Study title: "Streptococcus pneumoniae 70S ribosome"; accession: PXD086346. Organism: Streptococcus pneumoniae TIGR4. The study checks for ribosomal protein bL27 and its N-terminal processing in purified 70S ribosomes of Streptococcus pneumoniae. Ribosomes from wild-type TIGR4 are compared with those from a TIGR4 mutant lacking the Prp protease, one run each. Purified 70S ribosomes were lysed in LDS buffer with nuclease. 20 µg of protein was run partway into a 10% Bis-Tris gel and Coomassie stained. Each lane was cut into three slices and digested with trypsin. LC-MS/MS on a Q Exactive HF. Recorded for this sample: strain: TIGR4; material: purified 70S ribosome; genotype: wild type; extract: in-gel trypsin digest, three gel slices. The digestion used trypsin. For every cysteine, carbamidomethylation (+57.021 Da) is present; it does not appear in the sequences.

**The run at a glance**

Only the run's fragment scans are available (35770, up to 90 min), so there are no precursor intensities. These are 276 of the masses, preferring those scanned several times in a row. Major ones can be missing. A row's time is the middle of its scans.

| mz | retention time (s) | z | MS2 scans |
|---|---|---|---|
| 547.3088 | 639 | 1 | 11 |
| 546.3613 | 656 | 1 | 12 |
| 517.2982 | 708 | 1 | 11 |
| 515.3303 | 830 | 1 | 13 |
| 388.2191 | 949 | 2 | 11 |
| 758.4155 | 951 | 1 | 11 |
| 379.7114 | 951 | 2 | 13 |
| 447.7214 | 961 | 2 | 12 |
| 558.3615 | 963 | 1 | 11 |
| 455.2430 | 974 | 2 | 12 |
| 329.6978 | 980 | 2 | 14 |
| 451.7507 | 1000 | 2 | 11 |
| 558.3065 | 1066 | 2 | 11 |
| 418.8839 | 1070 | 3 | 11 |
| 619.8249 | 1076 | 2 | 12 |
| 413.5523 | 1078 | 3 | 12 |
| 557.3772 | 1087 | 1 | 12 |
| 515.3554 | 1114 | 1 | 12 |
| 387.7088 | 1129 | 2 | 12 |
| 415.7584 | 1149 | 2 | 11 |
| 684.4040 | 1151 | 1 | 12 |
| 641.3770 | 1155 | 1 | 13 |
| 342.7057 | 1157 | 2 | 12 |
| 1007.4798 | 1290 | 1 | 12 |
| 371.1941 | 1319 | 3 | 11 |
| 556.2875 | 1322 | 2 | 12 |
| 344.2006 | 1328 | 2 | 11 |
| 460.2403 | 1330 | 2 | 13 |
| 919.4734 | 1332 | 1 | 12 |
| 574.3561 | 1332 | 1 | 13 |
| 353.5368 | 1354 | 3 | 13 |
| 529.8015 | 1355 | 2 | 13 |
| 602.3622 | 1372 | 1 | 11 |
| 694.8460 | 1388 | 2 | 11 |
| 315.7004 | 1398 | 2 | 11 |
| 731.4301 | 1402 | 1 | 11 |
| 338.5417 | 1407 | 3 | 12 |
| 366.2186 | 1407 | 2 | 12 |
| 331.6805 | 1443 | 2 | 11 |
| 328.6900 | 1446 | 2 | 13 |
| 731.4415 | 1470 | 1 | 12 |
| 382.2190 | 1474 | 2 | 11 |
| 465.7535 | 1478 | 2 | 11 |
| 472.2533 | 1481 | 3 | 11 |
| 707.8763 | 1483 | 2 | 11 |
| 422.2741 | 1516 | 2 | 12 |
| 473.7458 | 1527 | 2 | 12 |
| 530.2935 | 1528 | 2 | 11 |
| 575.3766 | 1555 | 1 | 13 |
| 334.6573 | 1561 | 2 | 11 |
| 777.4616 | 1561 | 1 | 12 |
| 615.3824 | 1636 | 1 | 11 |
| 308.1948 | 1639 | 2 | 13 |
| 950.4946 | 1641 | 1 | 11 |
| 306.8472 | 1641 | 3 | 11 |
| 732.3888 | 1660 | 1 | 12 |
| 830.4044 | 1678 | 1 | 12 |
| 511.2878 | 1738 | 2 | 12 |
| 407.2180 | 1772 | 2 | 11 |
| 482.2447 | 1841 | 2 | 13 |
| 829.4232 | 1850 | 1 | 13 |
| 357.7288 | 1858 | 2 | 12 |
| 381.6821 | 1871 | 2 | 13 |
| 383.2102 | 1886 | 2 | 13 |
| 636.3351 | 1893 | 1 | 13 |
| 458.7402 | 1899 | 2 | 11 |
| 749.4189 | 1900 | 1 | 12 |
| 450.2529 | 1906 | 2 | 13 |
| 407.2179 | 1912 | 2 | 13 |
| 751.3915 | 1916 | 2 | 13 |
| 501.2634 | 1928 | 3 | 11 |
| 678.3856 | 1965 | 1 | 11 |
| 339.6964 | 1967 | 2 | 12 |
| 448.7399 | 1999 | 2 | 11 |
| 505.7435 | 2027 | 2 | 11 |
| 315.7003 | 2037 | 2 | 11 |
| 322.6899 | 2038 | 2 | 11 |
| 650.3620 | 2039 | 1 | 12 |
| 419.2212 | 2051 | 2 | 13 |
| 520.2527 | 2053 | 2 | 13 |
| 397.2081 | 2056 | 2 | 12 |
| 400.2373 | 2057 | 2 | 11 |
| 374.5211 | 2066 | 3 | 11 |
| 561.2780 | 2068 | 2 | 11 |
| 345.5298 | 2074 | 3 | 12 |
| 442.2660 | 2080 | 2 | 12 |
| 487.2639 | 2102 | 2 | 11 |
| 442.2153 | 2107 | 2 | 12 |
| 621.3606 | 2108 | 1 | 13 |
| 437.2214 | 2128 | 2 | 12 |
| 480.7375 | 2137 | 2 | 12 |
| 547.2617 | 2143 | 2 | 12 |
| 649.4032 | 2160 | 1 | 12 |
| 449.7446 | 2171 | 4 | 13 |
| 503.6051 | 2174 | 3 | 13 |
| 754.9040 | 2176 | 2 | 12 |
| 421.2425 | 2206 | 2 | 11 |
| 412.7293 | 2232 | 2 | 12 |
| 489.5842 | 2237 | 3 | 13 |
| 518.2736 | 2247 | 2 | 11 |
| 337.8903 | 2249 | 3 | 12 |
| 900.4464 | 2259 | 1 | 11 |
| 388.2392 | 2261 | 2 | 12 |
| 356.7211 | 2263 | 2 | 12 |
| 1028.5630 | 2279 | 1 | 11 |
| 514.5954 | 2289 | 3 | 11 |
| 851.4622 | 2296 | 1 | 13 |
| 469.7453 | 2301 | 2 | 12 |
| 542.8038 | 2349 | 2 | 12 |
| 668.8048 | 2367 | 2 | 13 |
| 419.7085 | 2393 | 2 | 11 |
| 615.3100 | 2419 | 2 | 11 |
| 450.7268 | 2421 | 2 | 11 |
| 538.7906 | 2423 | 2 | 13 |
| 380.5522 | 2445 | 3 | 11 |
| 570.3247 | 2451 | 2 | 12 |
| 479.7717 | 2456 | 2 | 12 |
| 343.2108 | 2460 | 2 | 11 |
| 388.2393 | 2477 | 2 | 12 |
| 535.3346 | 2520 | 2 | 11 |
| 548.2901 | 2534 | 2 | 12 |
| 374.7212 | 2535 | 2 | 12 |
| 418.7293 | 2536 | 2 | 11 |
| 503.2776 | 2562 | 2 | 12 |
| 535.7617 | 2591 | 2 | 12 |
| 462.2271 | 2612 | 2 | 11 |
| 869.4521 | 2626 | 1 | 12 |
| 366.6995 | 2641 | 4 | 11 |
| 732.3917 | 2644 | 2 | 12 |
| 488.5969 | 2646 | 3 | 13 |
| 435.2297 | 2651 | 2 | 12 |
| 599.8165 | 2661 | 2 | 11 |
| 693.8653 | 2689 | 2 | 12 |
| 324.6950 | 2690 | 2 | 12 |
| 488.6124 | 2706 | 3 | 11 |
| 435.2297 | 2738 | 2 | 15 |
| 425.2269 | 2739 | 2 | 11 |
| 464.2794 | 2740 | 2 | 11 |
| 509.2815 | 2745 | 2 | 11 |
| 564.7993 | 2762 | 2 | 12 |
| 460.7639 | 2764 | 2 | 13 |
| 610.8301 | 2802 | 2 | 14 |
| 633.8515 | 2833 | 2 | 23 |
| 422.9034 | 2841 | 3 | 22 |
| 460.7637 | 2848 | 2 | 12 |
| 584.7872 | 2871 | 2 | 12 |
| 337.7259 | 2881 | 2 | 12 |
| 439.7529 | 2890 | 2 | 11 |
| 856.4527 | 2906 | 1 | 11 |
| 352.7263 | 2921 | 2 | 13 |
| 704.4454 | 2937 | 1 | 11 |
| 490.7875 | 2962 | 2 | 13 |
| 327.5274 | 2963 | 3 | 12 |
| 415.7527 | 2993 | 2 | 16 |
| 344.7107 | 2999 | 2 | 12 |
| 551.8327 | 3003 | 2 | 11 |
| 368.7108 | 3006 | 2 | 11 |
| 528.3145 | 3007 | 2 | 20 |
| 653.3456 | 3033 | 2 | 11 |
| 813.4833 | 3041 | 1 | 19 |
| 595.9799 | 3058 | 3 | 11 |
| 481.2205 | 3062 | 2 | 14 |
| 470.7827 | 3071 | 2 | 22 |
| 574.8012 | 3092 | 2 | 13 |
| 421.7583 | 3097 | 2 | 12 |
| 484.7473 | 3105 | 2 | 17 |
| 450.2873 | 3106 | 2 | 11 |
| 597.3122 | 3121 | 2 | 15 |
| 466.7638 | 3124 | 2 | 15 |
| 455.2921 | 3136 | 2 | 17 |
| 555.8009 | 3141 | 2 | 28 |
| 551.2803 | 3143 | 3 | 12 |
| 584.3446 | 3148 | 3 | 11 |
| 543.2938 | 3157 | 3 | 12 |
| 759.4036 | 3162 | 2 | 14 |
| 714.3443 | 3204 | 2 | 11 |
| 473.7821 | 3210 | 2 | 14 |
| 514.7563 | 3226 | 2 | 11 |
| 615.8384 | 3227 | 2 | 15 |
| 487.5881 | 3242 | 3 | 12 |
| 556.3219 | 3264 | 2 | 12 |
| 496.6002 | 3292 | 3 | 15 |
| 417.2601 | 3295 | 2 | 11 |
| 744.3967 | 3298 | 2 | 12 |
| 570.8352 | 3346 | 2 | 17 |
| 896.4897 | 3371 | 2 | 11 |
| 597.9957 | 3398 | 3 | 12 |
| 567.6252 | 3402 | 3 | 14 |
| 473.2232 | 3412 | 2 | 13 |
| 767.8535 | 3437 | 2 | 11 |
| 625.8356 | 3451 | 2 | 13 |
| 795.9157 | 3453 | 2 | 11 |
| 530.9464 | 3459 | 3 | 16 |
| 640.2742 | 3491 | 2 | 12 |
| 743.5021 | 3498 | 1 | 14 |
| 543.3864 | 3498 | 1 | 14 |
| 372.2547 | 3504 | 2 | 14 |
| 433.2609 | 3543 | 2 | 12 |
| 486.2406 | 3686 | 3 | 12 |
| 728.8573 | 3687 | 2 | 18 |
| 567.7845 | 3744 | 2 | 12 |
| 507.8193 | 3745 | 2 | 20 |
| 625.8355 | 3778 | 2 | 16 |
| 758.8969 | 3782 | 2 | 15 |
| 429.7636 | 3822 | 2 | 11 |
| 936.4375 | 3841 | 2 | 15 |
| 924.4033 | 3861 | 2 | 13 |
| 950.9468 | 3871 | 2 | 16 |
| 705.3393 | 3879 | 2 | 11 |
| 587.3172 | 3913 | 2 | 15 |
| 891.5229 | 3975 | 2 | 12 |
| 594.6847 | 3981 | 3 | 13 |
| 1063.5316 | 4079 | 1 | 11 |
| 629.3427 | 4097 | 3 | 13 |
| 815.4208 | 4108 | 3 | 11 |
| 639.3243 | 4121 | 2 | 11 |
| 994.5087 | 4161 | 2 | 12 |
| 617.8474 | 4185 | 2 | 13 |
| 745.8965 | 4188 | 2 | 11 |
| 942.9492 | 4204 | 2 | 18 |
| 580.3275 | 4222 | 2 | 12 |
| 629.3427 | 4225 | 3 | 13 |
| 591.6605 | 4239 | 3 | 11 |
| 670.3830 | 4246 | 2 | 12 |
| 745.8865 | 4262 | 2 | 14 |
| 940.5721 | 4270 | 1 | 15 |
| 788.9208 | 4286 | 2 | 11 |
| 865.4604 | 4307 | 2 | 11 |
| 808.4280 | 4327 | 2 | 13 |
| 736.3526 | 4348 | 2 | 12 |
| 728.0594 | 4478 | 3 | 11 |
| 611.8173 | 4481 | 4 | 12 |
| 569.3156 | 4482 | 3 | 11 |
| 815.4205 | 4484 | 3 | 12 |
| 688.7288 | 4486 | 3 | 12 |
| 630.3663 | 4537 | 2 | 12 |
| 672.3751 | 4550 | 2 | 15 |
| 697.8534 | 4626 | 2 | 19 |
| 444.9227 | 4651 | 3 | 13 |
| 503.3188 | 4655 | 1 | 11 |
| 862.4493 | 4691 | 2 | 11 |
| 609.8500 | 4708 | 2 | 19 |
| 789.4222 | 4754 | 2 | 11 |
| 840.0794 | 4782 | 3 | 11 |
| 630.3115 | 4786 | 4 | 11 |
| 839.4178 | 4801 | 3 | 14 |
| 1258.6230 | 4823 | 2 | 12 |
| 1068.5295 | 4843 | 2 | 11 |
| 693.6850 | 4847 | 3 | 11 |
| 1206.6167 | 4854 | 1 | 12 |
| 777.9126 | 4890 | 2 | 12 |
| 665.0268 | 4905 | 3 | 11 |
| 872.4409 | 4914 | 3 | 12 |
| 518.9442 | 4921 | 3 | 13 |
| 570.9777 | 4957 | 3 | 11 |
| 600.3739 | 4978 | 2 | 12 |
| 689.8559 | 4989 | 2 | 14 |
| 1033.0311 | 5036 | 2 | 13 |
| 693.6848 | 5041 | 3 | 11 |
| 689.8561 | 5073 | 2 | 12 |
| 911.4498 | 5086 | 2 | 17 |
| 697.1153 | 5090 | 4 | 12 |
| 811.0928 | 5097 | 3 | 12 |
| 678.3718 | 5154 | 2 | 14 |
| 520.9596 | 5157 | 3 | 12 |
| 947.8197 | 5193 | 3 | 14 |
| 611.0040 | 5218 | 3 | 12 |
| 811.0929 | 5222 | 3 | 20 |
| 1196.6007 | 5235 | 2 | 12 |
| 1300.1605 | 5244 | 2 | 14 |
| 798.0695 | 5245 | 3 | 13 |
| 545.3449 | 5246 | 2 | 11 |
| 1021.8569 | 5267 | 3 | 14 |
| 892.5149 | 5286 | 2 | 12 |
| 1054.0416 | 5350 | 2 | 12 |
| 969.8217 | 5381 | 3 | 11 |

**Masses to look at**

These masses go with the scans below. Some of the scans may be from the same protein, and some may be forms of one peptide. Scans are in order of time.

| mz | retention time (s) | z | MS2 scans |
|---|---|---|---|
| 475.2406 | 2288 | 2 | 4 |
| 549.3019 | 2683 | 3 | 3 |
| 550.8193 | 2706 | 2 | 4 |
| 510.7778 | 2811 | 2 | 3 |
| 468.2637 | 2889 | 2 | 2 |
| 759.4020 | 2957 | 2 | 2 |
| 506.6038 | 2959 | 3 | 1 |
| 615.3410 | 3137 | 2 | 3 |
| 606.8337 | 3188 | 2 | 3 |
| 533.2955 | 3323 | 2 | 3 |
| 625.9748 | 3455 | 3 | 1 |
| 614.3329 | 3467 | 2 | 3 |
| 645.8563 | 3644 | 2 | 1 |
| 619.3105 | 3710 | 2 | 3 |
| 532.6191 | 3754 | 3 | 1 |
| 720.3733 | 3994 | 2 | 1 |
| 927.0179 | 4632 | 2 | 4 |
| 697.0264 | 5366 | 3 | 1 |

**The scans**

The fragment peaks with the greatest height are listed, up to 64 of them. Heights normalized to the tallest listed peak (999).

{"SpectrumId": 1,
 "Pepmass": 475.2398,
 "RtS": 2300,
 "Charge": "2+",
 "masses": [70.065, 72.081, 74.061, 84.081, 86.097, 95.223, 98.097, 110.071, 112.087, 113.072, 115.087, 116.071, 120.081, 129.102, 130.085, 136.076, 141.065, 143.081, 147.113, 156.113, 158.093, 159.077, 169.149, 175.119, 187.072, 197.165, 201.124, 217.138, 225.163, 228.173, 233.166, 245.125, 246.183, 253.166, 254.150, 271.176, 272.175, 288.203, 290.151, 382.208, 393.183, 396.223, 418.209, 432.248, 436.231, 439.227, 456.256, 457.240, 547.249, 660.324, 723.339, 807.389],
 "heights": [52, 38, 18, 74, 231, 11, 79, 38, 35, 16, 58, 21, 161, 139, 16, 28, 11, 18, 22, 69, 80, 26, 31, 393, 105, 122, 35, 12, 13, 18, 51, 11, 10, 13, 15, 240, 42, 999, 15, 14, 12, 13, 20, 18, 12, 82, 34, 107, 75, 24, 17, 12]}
Marked peaks: y1 at 175.119, y3 at 418.209, y4 at 547.249, y5 at 660.324, y6 at 807.389, b2 at 143.081, b3 at 290.151, y1-NH3 at 158.093, a2 at 115.087, L/I immonium at 86.097, R-NH3 immonium at 112.087, F immonium at 120.081
Best candidate: AAFIEENR
Probability: 98%
Source protein: DUF3042 domain-containing protein (SP_0670, A0A0H2UP36)

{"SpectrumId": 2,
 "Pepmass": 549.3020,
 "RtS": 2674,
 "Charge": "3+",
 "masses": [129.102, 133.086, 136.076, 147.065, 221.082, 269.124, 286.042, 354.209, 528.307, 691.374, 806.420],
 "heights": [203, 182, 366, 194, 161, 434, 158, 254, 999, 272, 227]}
Marked peaks: y5 at 528.307, y6 at 691.374, y7 at 806.420, b2++ at 129.102, internal-PGN at 269.124, Y immonium at 136.076
Best candidate: KKIENNLDYPGNIK
Probability: 90%
Source protein: Ribonuclease Y (rny, P67282)

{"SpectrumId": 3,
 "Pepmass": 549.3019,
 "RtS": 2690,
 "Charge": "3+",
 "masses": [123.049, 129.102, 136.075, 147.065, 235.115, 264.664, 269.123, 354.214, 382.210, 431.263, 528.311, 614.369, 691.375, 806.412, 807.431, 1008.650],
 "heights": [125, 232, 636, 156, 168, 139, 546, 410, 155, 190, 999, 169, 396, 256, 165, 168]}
The same precursor as scan 2 and at about the same time. Recurring here: that scan's b2++, y5, y6 and y7.
Marked peaks: y4 at 431.263, y5 at 528.311, y5++ at 264.664, y6 at 691.375, y7 at 806.412, b2++ at 129.102, internal-PGN at 269.123, internal-PGNI at 382.210, Y immonium at 136.075
Best candidate: KKIENNLDYPGNIK
Probability: 90%
Source protein: Ribonuclease Y (rny, P67282)

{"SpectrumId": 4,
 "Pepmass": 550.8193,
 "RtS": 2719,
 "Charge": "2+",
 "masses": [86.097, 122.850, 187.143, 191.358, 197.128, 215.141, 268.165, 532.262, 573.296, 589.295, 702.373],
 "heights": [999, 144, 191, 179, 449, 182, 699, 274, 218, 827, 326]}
Marked peaks: y7 at 589.295, y8 at 702.373, b2 at 215.141, b2-H2O at 197.128, b3-H2O at 268.165, a2 at 187.143, L/I immonium at 86.097
Best candidate: ITALIGPSGSGK
Probability: 90%
Source protein: Phosphate import ATP-binding protein PstB 1 (pstB1, P63373) (or a close relative)

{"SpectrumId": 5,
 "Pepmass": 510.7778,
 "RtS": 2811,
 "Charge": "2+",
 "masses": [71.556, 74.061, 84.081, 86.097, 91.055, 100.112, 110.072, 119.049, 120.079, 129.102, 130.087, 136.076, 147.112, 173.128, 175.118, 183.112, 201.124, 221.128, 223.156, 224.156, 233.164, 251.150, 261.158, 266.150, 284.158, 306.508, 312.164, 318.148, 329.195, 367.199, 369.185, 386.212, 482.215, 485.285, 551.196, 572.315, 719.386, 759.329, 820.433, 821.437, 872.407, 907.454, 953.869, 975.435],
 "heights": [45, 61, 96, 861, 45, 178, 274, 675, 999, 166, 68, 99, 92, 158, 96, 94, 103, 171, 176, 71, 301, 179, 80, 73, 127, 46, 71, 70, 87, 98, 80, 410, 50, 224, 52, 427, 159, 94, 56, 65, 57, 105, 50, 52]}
Marked peaks: y1 at 175.118, y3 at 329.195, y4 at 386.212, y5 at 485.285, y6 at 572.315, y7 at 719.386, y8 at 820.433, y9 at 907.454, b2 at 201.124, y3-NH3 at 312.164, y4-NH3 at 369.185, b2-H2O at 183.112, b3-H2O at 284.158, a2 at 173.128, T immonium at 74.061, L/I immonium at 86.097, F immonium at 120.079
Best candidate: ISTFSVGPGR
Probability: 99%
Source protein: Adenylosuccinate synthetase (purA, P65887)

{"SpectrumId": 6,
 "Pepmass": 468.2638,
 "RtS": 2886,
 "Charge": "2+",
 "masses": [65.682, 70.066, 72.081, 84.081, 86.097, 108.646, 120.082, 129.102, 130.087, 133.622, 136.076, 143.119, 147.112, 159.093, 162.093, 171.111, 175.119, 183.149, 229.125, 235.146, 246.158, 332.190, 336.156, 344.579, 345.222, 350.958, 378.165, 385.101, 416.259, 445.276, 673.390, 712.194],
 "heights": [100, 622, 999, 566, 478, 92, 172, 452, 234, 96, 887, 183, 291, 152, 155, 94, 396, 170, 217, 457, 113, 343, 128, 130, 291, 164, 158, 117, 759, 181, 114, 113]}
Marked peaks: y1 at 147.112, y3 at 332.190, y4 at 445.276, y6 at 673.390, b3 at 378.165, y1-H2O at 129.102, y1-NH3 at 130.087, a2 at 235.146, internal-IG-CO at 143.119, internal-IG at 171.111, V immonium at 72.081, K-NH3 immonium at 84.081, L/I immonium at 86.097, Y immonium at 136.076
Best candidate: VYDLIGQK
Probability: 98%
Source protein: Voltage-gated chloride channel family protein (SP_1157, A0A0H2UQ16)

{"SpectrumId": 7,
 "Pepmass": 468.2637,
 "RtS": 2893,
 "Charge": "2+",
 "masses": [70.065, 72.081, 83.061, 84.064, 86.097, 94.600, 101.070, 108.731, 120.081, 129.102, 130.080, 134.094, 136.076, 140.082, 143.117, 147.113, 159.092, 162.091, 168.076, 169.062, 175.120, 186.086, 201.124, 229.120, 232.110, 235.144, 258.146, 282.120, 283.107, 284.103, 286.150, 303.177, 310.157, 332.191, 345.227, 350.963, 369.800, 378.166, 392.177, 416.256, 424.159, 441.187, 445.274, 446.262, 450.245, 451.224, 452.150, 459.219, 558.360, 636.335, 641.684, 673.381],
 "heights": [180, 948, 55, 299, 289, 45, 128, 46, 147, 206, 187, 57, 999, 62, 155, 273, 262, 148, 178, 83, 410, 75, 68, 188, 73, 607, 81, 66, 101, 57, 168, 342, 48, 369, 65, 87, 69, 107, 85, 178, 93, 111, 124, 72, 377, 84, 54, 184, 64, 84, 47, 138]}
The same precursor as scan 6 and at about the same time. The peaks in common include scan 6's b3, y1, y3, y4 and y6.
Marked peaks: y1 at 147.113, y3 at 332.191, y4 at 445.274, y5 at 558.360, y6 at 673.381, b3 at 378.166, y1-H2O at 129.102, y2-NH3 at 258.146, a2 at 235.144, internal-GQ at 186.086, internal-DL-CO at 201.124, internal-DL at 229.120, internal-YDL at 392.177, V immonium at 72.081, L/I immonium at 86.097, Q immonium at 101.070, Y immonium at 136.076
Best candidate: VYDLIGQK
Probability: 99%
Source protein: Voltage-gated chloride channel family protein (SP_1157, A0A0H2UQ16)

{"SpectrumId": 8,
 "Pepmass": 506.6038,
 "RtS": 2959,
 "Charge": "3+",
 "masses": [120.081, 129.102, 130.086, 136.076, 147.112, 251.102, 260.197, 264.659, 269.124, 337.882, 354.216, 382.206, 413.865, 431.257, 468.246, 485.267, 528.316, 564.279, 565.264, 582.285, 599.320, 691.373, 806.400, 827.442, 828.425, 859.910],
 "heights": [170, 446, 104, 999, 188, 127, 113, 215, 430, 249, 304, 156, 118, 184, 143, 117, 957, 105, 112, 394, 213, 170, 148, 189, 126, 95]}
Compared with scan 3, the neutral mass is about 128.09 Da lighter. Shared peaks include scan 3's y4, y5, y5++, y6 and y7.
Marked peaks: y1 at 147.112, y2 at 260.197, y4 at 431.257, y5 at 528.316, y5++ at 264.659, y6 at 691.373, y7 at 806.400, b4 at 485.267, b5 at 599.320, b7 at 827.442, y1-H2O at 129.102, y1-NH3 at 130.086, b4-NH3 at 468.246, b5-NH3 at 582.285, b10-NH3++ at 564.279, internal-PGN at 269.124, internal-PGNI at 382.206, Y immonium at 136.076
Best candidate: KIENNLDYPGNIK
Probability: 99%
Source protein: Ribonuclease Y (rny, P67282)

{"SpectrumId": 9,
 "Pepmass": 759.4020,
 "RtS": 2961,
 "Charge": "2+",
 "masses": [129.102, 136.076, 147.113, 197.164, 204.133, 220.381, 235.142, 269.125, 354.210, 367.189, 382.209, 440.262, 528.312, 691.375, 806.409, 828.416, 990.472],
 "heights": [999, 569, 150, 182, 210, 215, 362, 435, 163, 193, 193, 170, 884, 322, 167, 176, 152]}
Same neutral mass as scan 8, in a different charge state and at about the same time. Shared peaks include that scan's y1, y5, y6 and y7.
Marked peaks: y1 at 147.113, y5 at 528.312, y6 at 691.375, y7 at 806.409, b8 at 990.472, y1-H2O at 129.102, internal-PGN at 269.125, internal-PGNI at 382.209, Y immonium at 136.076
Best candidate: KIENNLDYPGNIK
Probability: 90%
Source protein: Ribonuclease Y (rny, P67282)

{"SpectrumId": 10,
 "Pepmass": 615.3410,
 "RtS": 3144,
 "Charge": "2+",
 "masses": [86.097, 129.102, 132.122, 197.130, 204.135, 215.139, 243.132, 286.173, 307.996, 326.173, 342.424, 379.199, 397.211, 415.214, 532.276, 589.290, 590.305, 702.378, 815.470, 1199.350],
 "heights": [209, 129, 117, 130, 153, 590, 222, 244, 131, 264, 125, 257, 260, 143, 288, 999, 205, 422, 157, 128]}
Marked peaks: y2 at 204.135, y6 at 532.276, y7 at 589.290, y8 at 702.378, y9 at 815.470, b2 at 243.132, b4 at 415.214, y1-H2O at 129.102, b3-H2O at 326.173, b4-H2O at 397.211, a2 at 215.139, L/I immonium at 86.097
Best candidate: EITALIGPSGSGK
Probability: 99%
Source protein: Phosphate import ATP-binding protein PstB 1 (pstB1, P63373)

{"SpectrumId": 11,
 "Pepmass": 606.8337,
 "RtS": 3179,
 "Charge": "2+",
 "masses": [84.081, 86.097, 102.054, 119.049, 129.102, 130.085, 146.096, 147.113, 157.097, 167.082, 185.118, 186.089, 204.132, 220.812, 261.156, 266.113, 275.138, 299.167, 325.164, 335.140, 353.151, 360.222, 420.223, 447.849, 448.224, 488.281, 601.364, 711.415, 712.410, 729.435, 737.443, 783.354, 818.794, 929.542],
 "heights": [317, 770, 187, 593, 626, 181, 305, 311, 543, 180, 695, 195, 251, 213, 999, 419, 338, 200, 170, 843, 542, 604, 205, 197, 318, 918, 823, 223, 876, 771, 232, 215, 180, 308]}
Marked peaks: y1 at 147.113, y2 at 204.132, y3 at 261.156, y4 at 360.222, y6 at 488.281, y7 at 601.364, y8 at 729.435, y10 at 929.542, y1-H2O at 129.102, y1-NH3 at 130.085, y8-NH3 at 712.410, b3-H2O at 266.113, b4-H2O at 353.151, a1 at 102.054, internal-VG at 157.097, K-NH3 immonium at 84.081, L/I immonium at 86.097
Best candidate: EGPSIQLGAVGGK
Probability: 99%
Source protein: Voltage-gated chloride channel family protein (SP_1157, A0A0H2UQ16)

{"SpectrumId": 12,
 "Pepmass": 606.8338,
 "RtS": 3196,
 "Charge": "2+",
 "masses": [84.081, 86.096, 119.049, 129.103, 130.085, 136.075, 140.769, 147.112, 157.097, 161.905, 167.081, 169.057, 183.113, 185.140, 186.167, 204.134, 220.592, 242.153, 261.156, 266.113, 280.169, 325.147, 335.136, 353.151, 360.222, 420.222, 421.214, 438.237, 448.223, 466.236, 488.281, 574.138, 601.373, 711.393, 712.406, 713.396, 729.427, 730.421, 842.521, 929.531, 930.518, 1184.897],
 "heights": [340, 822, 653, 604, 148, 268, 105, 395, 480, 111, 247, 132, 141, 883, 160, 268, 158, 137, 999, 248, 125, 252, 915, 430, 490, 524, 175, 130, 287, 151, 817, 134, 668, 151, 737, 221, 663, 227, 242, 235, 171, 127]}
Same precursor as scan 11 and at about the same time. Recurring here: that scan's y1, y2, y3, y4, y6, y7, y8 and y10.
Marked peaks: y1 at 147.112, y2 at 204.134, y3 at 261.156, y4 at 360.222, y6 at 488.281, y7 at 601.373, y8 at 729.427, y9 at 842.521, y10 at 929.531, y1-H2O at 129.103, y1-NH3 at 130.085, y8-NH3 at 712.406, b3-H2O at 266.113, b4-H2O at 353.151, b5-H2O at 466.236, internal-VG at 157.097, K-NH3 immonium at 84.081, L/I immonium at 86.096
Best candidate: EGPSIQLGAVGGK
Probability: 99%
Source protein: Voltage-gated chloride channel family protein (SP_1157, A0A0H2UQ16)

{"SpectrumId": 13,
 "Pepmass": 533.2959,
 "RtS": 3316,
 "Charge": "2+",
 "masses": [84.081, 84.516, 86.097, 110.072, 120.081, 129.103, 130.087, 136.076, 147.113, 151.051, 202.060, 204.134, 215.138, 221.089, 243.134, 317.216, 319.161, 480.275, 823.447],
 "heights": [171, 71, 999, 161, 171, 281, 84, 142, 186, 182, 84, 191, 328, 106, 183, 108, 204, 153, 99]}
Marked peaks: y1 at 147.113, y3 at 317.216, y4 at 480.275, y7 at 823.447, b2 at 243.134, y1-H2O at 129.103, y1-NH3 at 130.087, a2 at 215.138, internal-YG at 221.089, K-NH3 immonium at 84.081, L/I immonium at 86.097, Y immonium at 136.076
Best candidate: IEETLYGLK
Probability: 99%
Source protein: Phosphate import ATP-binding protein PstB 1 (pstB1, P63373)

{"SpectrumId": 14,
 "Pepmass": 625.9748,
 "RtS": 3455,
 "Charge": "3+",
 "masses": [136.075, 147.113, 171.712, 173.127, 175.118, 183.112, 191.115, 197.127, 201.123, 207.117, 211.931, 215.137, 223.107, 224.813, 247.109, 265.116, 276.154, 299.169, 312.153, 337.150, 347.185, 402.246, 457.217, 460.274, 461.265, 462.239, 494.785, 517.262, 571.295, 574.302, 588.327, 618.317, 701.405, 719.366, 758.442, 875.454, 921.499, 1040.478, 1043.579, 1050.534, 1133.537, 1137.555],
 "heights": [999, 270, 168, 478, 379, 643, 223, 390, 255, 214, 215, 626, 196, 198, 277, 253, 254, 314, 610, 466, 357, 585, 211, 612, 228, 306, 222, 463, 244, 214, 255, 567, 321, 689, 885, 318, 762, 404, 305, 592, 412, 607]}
Marked peaks: y1 at 175.118, y3 at 402.246, y5 at 618.317, y6 at 719.366, y8 at 875.454, y10 at 1133.537, b3-H2O at 312.153, a2 at 215.137, Y immonium at 136.075
Best candidate: ELSYLHEEGVTTDNLR
Probability: 90%
Source protein: Adenylosuccinate synthetase (purA, P65887)

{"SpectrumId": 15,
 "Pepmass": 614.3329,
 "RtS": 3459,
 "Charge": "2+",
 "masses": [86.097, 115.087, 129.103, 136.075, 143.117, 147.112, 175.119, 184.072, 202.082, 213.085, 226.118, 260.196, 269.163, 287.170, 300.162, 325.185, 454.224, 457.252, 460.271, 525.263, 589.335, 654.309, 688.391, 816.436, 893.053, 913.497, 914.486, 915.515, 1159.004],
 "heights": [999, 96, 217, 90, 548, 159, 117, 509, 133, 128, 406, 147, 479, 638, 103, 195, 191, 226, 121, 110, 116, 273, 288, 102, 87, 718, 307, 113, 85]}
Marked peaks: y1 at 147.112, y2 at 260.196, y4 at 460.271, y6 at 688.391, y7 at 816.436, y8 at 913.497, y8++ at 457.252, b3 at 202.082, y1-H2O at 129.103, b3-H2O at 184.072, internal-PQ at 226.118, internal-PQV at 325.185, internal-PQVEA at 525.263, internal-PQVEAE at 654.309, L/I immonium at 86.097
Best candidate: GSGIPQVEAELK
Probability: 99%
Source protein: Voltage-gated chloride channel family protein (SP_1157, A0A0H2UQ16)

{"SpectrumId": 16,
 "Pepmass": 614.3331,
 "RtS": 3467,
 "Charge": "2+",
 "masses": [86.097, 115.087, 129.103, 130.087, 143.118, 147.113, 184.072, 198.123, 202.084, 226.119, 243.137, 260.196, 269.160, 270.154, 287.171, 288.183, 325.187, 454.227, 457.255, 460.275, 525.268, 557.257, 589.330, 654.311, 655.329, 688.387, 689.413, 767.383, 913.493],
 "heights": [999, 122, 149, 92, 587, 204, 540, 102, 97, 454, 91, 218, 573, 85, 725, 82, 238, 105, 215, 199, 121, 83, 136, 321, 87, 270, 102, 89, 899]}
The same precursor as scan 15 and at about the same time. Recurring here: scan 15's b3, y1, y2, y4, y6, y8 and y8++.
Marked peaks: y1 at 147.113, y2 at 260.196, y4 at 460.275, y5 at 589.330, y6 at 688.387, y8 at 913.493, y8++ at 457.255, b3 at 202.084, y1-H2O at 129.103, y1-NH3 at 130.087, b3-H2O at 184.072, internal-PQ-CO at 198.123, internal-PQ at 226.119, internal-PQV at 325.187, internal-PQVE at 454.227, internal-PQVEA at 525.268, internal-PQVEAE at 654.311, L/I immonium at 86.097
Best candidate: GSGIPQVEAELK
Probability: 99%
Source protein: Voltage-gated chloride channel family protein (SP_1157, A0A0H2UQ16)

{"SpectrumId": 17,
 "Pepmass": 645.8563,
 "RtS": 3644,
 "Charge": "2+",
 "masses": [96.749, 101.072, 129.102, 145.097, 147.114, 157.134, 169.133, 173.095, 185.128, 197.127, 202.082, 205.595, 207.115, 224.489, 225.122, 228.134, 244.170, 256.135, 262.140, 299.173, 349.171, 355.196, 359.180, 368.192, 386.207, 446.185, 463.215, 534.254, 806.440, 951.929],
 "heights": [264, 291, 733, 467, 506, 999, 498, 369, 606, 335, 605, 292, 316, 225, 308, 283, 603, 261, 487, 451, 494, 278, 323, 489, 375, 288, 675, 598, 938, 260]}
Marked peaks: y1 at 147.114, y2 at 244.170, y7 at 806.440, b2 at 185.128, b3 at 299.173, b4 at 386.207, y1-H2O at 129.102, y3-NH3 at 355.196, b4-H2O at 368.192, a2 at 157.134, Q immonium at 101.072
Best candidate: ALNSVSLSFQPK
Probability: 99%
Source protein: Phosphate import ATP-binding protein PstB 1 (pstB1, P63373)

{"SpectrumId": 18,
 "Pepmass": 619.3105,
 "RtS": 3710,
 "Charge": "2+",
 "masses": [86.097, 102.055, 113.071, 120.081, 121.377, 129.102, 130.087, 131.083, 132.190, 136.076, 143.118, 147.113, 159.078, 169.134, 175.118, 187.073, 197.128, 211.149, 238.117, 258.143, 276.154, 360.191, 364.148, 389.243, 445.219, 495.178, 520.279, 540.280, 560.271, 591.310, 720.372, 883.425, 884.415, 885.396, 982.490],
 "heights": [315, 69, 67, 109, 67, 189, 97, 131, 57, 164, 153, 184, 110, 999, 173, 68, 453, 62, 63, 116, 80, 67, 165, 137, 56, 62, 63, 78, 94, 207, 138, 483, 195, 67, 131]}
Marked peaks: y1 at 147.113, y2 at 276.154, y3 at 389.243, y4 at 520.279, y5 at 591.310, y6 at 720.372, y7 at 883.425, y8 at 982.490, y9++ at 540.280, b2 at 159.078, y1-H2O at 129.102, y1-NH3 at 130.087, y2-H2O at 258.143, b3-H2O at 238.117, a2 at 131.083, internal-PV-CO at 169.134, internal-PV at 197.128, internal-PVY at 360.191, internal-PVYEA at 560.271, L/I immonium at 86.097, E immonium at 102.055, Y immonium at 136.076
Best candidate: GTPVYEAMLEK
Probability: 99%
Source protein: Voltage-gated chloride channel family protein (SP_1157, A0A0H2UQ16)

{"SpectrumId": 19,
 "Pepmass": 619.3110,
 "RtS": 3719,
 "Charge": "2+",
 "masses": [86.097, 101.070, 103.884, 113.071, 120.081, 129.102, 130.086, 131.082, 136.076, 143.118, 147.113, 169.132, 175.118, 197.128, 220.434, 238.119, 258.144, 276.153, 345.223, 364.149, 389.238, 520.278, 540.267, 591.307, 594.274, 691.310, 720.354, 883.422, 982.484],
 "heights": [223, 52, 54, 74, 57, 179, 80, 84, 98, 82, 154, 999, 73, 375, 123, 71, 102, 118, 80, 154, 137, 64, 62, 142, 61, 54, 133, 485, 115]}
The same precursor as scan 18 and at about the same time. The peaks in common include scan 18's y1, y2, y3, y4, y5, y7, y8 and y9++.
Marked peaks: y1 at 147.113, y2 at 276.153, y3 at 389.238, y4 at 520.278, y5 at 591.307, y6 at 720.354, y7 at 883.422, y8 at 982.484, y9++ at 540.267, y1-H2O at 129.102, y1-NH3 at 130.086, y2-H2O at 258.144, b3-H2O at 238.119, a2 at 131.082, internal-PV-CO at 169.132, internal-PV at 197.128, internal-YEA at 364.149, internal-PVYEAM at 691.310, L/I immonium at 86.097, Y immonium at 136.076
Best candidate: GTPVYEAMLEK
Probability: 99%
Source protein: Voltage-gated chloride channel family protein (SP_1157, A0A0H2UQ16)

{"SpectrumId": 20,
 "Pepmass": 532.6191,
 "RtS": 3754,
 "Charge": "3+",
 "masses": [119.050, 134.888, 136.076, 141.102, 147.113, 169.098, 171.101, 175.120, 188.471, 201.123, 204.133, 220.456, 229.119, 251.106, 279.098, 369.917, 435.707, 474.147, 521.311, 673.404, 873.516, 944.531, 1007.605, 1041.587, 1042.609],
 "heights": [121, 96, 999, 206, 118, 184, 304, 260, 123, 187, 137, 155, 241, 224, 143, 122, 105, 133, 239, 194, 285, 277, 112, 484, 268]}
Marked peaks: y1 at 175.120, y5 at 673.404, y7 at 873.516, y9++ at 521.311, b2 at 229.119, a2 at 201.123, internal-PA-CO at 141.102, internal-PA at 169.098, internal-DY at 279.098, Y immonium at 136.076
Best candidate: IDYYPASLEQLKR
Probability: 90%
Source protein: Adenylosuccinate synthetase (purA, P65887)

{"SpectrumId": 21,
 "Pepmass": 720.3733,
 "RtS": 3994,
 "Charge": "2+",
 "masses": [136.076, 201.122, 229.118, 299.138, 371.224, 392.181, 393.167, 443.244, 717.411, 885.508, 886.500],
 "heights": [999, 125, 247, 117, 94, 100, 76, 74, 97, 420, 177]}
Marked peaks: y6 at 717.411, y8 at 885.508, b2 at 229.118, b3 at 392.181, y3-NH3 at 371.224, a2 at 201.122, Y immonium at 136.076
Best candidate: IDYYPASLEQLK
Probability: 90%
Source protein: Adenylosuccinate synthetase (purA, P65887)

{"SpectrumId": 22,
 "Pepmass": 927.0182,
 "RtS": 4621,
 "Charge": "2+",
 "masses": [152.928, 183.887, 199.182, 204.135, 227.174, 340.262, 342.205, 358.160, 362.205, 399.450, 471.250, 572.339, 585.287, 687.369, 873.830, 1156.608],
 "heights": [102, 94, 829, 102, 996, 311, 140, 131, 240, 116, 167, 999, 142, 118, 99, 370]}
Marked peaks: y2 at 204.135, y4 at 362.205, y6 at 572.339, y7 at 687.369, y12 at 1156.608, b2 at 227.174, b3 at 340.262, y10-NH3++ at 471.250, a2 at 199.182, internal-LLD at 342.205, internal-LDE at 358.160, internal-PTSALD at 585.287
Best candidate: IILLDEPTSALDPISAGK
Probability: 90%
Source protein: Phosphate import ATP-binding protein PstB 1 (pstB1, P63373)

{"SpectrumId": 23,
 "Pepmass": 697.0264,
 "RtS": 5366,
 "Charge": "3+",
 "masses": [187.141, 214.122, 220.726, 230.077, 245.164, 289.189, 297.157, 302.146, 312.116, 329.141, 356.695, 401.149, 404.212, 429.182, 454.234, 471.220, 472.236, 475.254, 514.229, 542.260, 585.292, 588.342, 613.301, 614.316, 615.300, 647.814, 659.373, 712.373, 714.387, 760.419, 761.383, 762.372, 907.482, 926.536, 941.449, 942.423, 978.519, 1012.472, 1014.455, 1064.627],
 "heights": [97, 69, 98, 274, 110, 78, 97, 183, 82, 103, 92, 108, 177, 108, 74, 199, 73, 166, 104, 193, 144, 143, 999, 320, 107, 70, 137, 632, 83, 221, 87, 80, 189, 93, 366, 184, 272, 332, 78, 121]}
Marked peaks: none made
Best candidate: not identified

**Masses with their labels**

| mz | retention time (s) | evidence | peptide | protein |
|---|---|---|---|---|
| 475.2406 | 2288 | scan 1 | AAFIEENR | DUF3042 domain-containing protein (A0A0H2UP36) |
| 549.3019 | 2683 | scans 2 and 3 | KKIENNLDYPGNIK | rny |
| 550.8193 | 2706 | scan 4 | ITALIGPSGSGK | pstB1 (or a close relative) |
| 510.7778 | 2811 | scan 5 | ISTFSVGPGR | purA |
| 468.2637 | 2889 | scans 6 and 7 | VYDLIGQK | Voltage-gated chloride channel family protein (A0A0H2UQ16) |
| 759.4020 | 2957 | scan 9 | KIENNLDYPGNIK | rny |
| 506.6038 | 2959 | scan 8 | KIENNLDYPGNIK | rny |
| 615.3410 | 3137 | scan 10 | EITALIGPSGSGK | pstB1 |
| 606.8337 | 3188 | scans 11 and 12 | EGPSIQLGAVGGK | Voltage-gated chloride channel family protein (A0A0H2UQ16) |
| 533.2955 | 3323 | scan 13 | IEETLYGLK | pstB1 |
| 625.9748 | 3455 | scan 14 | ELSYLHEEGVTTDNLR | purA |
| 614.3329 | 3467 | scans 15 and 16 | GSGIPQVEAELK | Voltage-gated chloride channel family protein (A0A0H2UQ16) |
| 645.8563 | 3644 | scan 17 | ALNSVSLSFQPK | pstB1 |
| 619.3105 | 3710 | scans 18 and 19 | GTPVYEAMLEK | Voltage-gated chloride channel family protein (A0A0H2UQ16) |
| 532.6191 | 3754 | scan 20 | IDYYPASLEQLKR | purA |
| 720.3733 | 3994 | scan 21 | IDYYPASLEQLK | purA |
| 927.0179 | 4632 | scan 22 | IILLDEPTSALDPISAGK | pstB1 |
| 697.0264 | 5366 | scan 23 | no label | - |

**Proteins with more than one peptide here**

- Scans 2, 3, 8 and 9: 2 peptides of Ribonuclease Y (rny, P67282). These scans cover residues 507-520 of its 534 residues.
- Scans 4, 10, 13, 17 and 22: 5 peptides of Phosphate import ATP-binding protein PstB 1 (pstB1, P63373). These scans cover residues 20-44 and 169-195 of its 252 residues. 1 of the peptides could also come from a close relative.
- Scans 5, 14, 20 and 21: 4 peptides of Adenylosuccinate synthetase (purA, P65887). These scans cover residues 82-97, 353-365 and 408-417 of its 428 residues.
- Scans 6, 7, 11, 12, 15, 16, 18 and 19: 4 peptides of Voltage-gated chloride channel family protein (SP_1157, A0A0H2UQ16). These scans cover residues 93-104, 135-147, 264-271 and 426-436 of its 516 residues.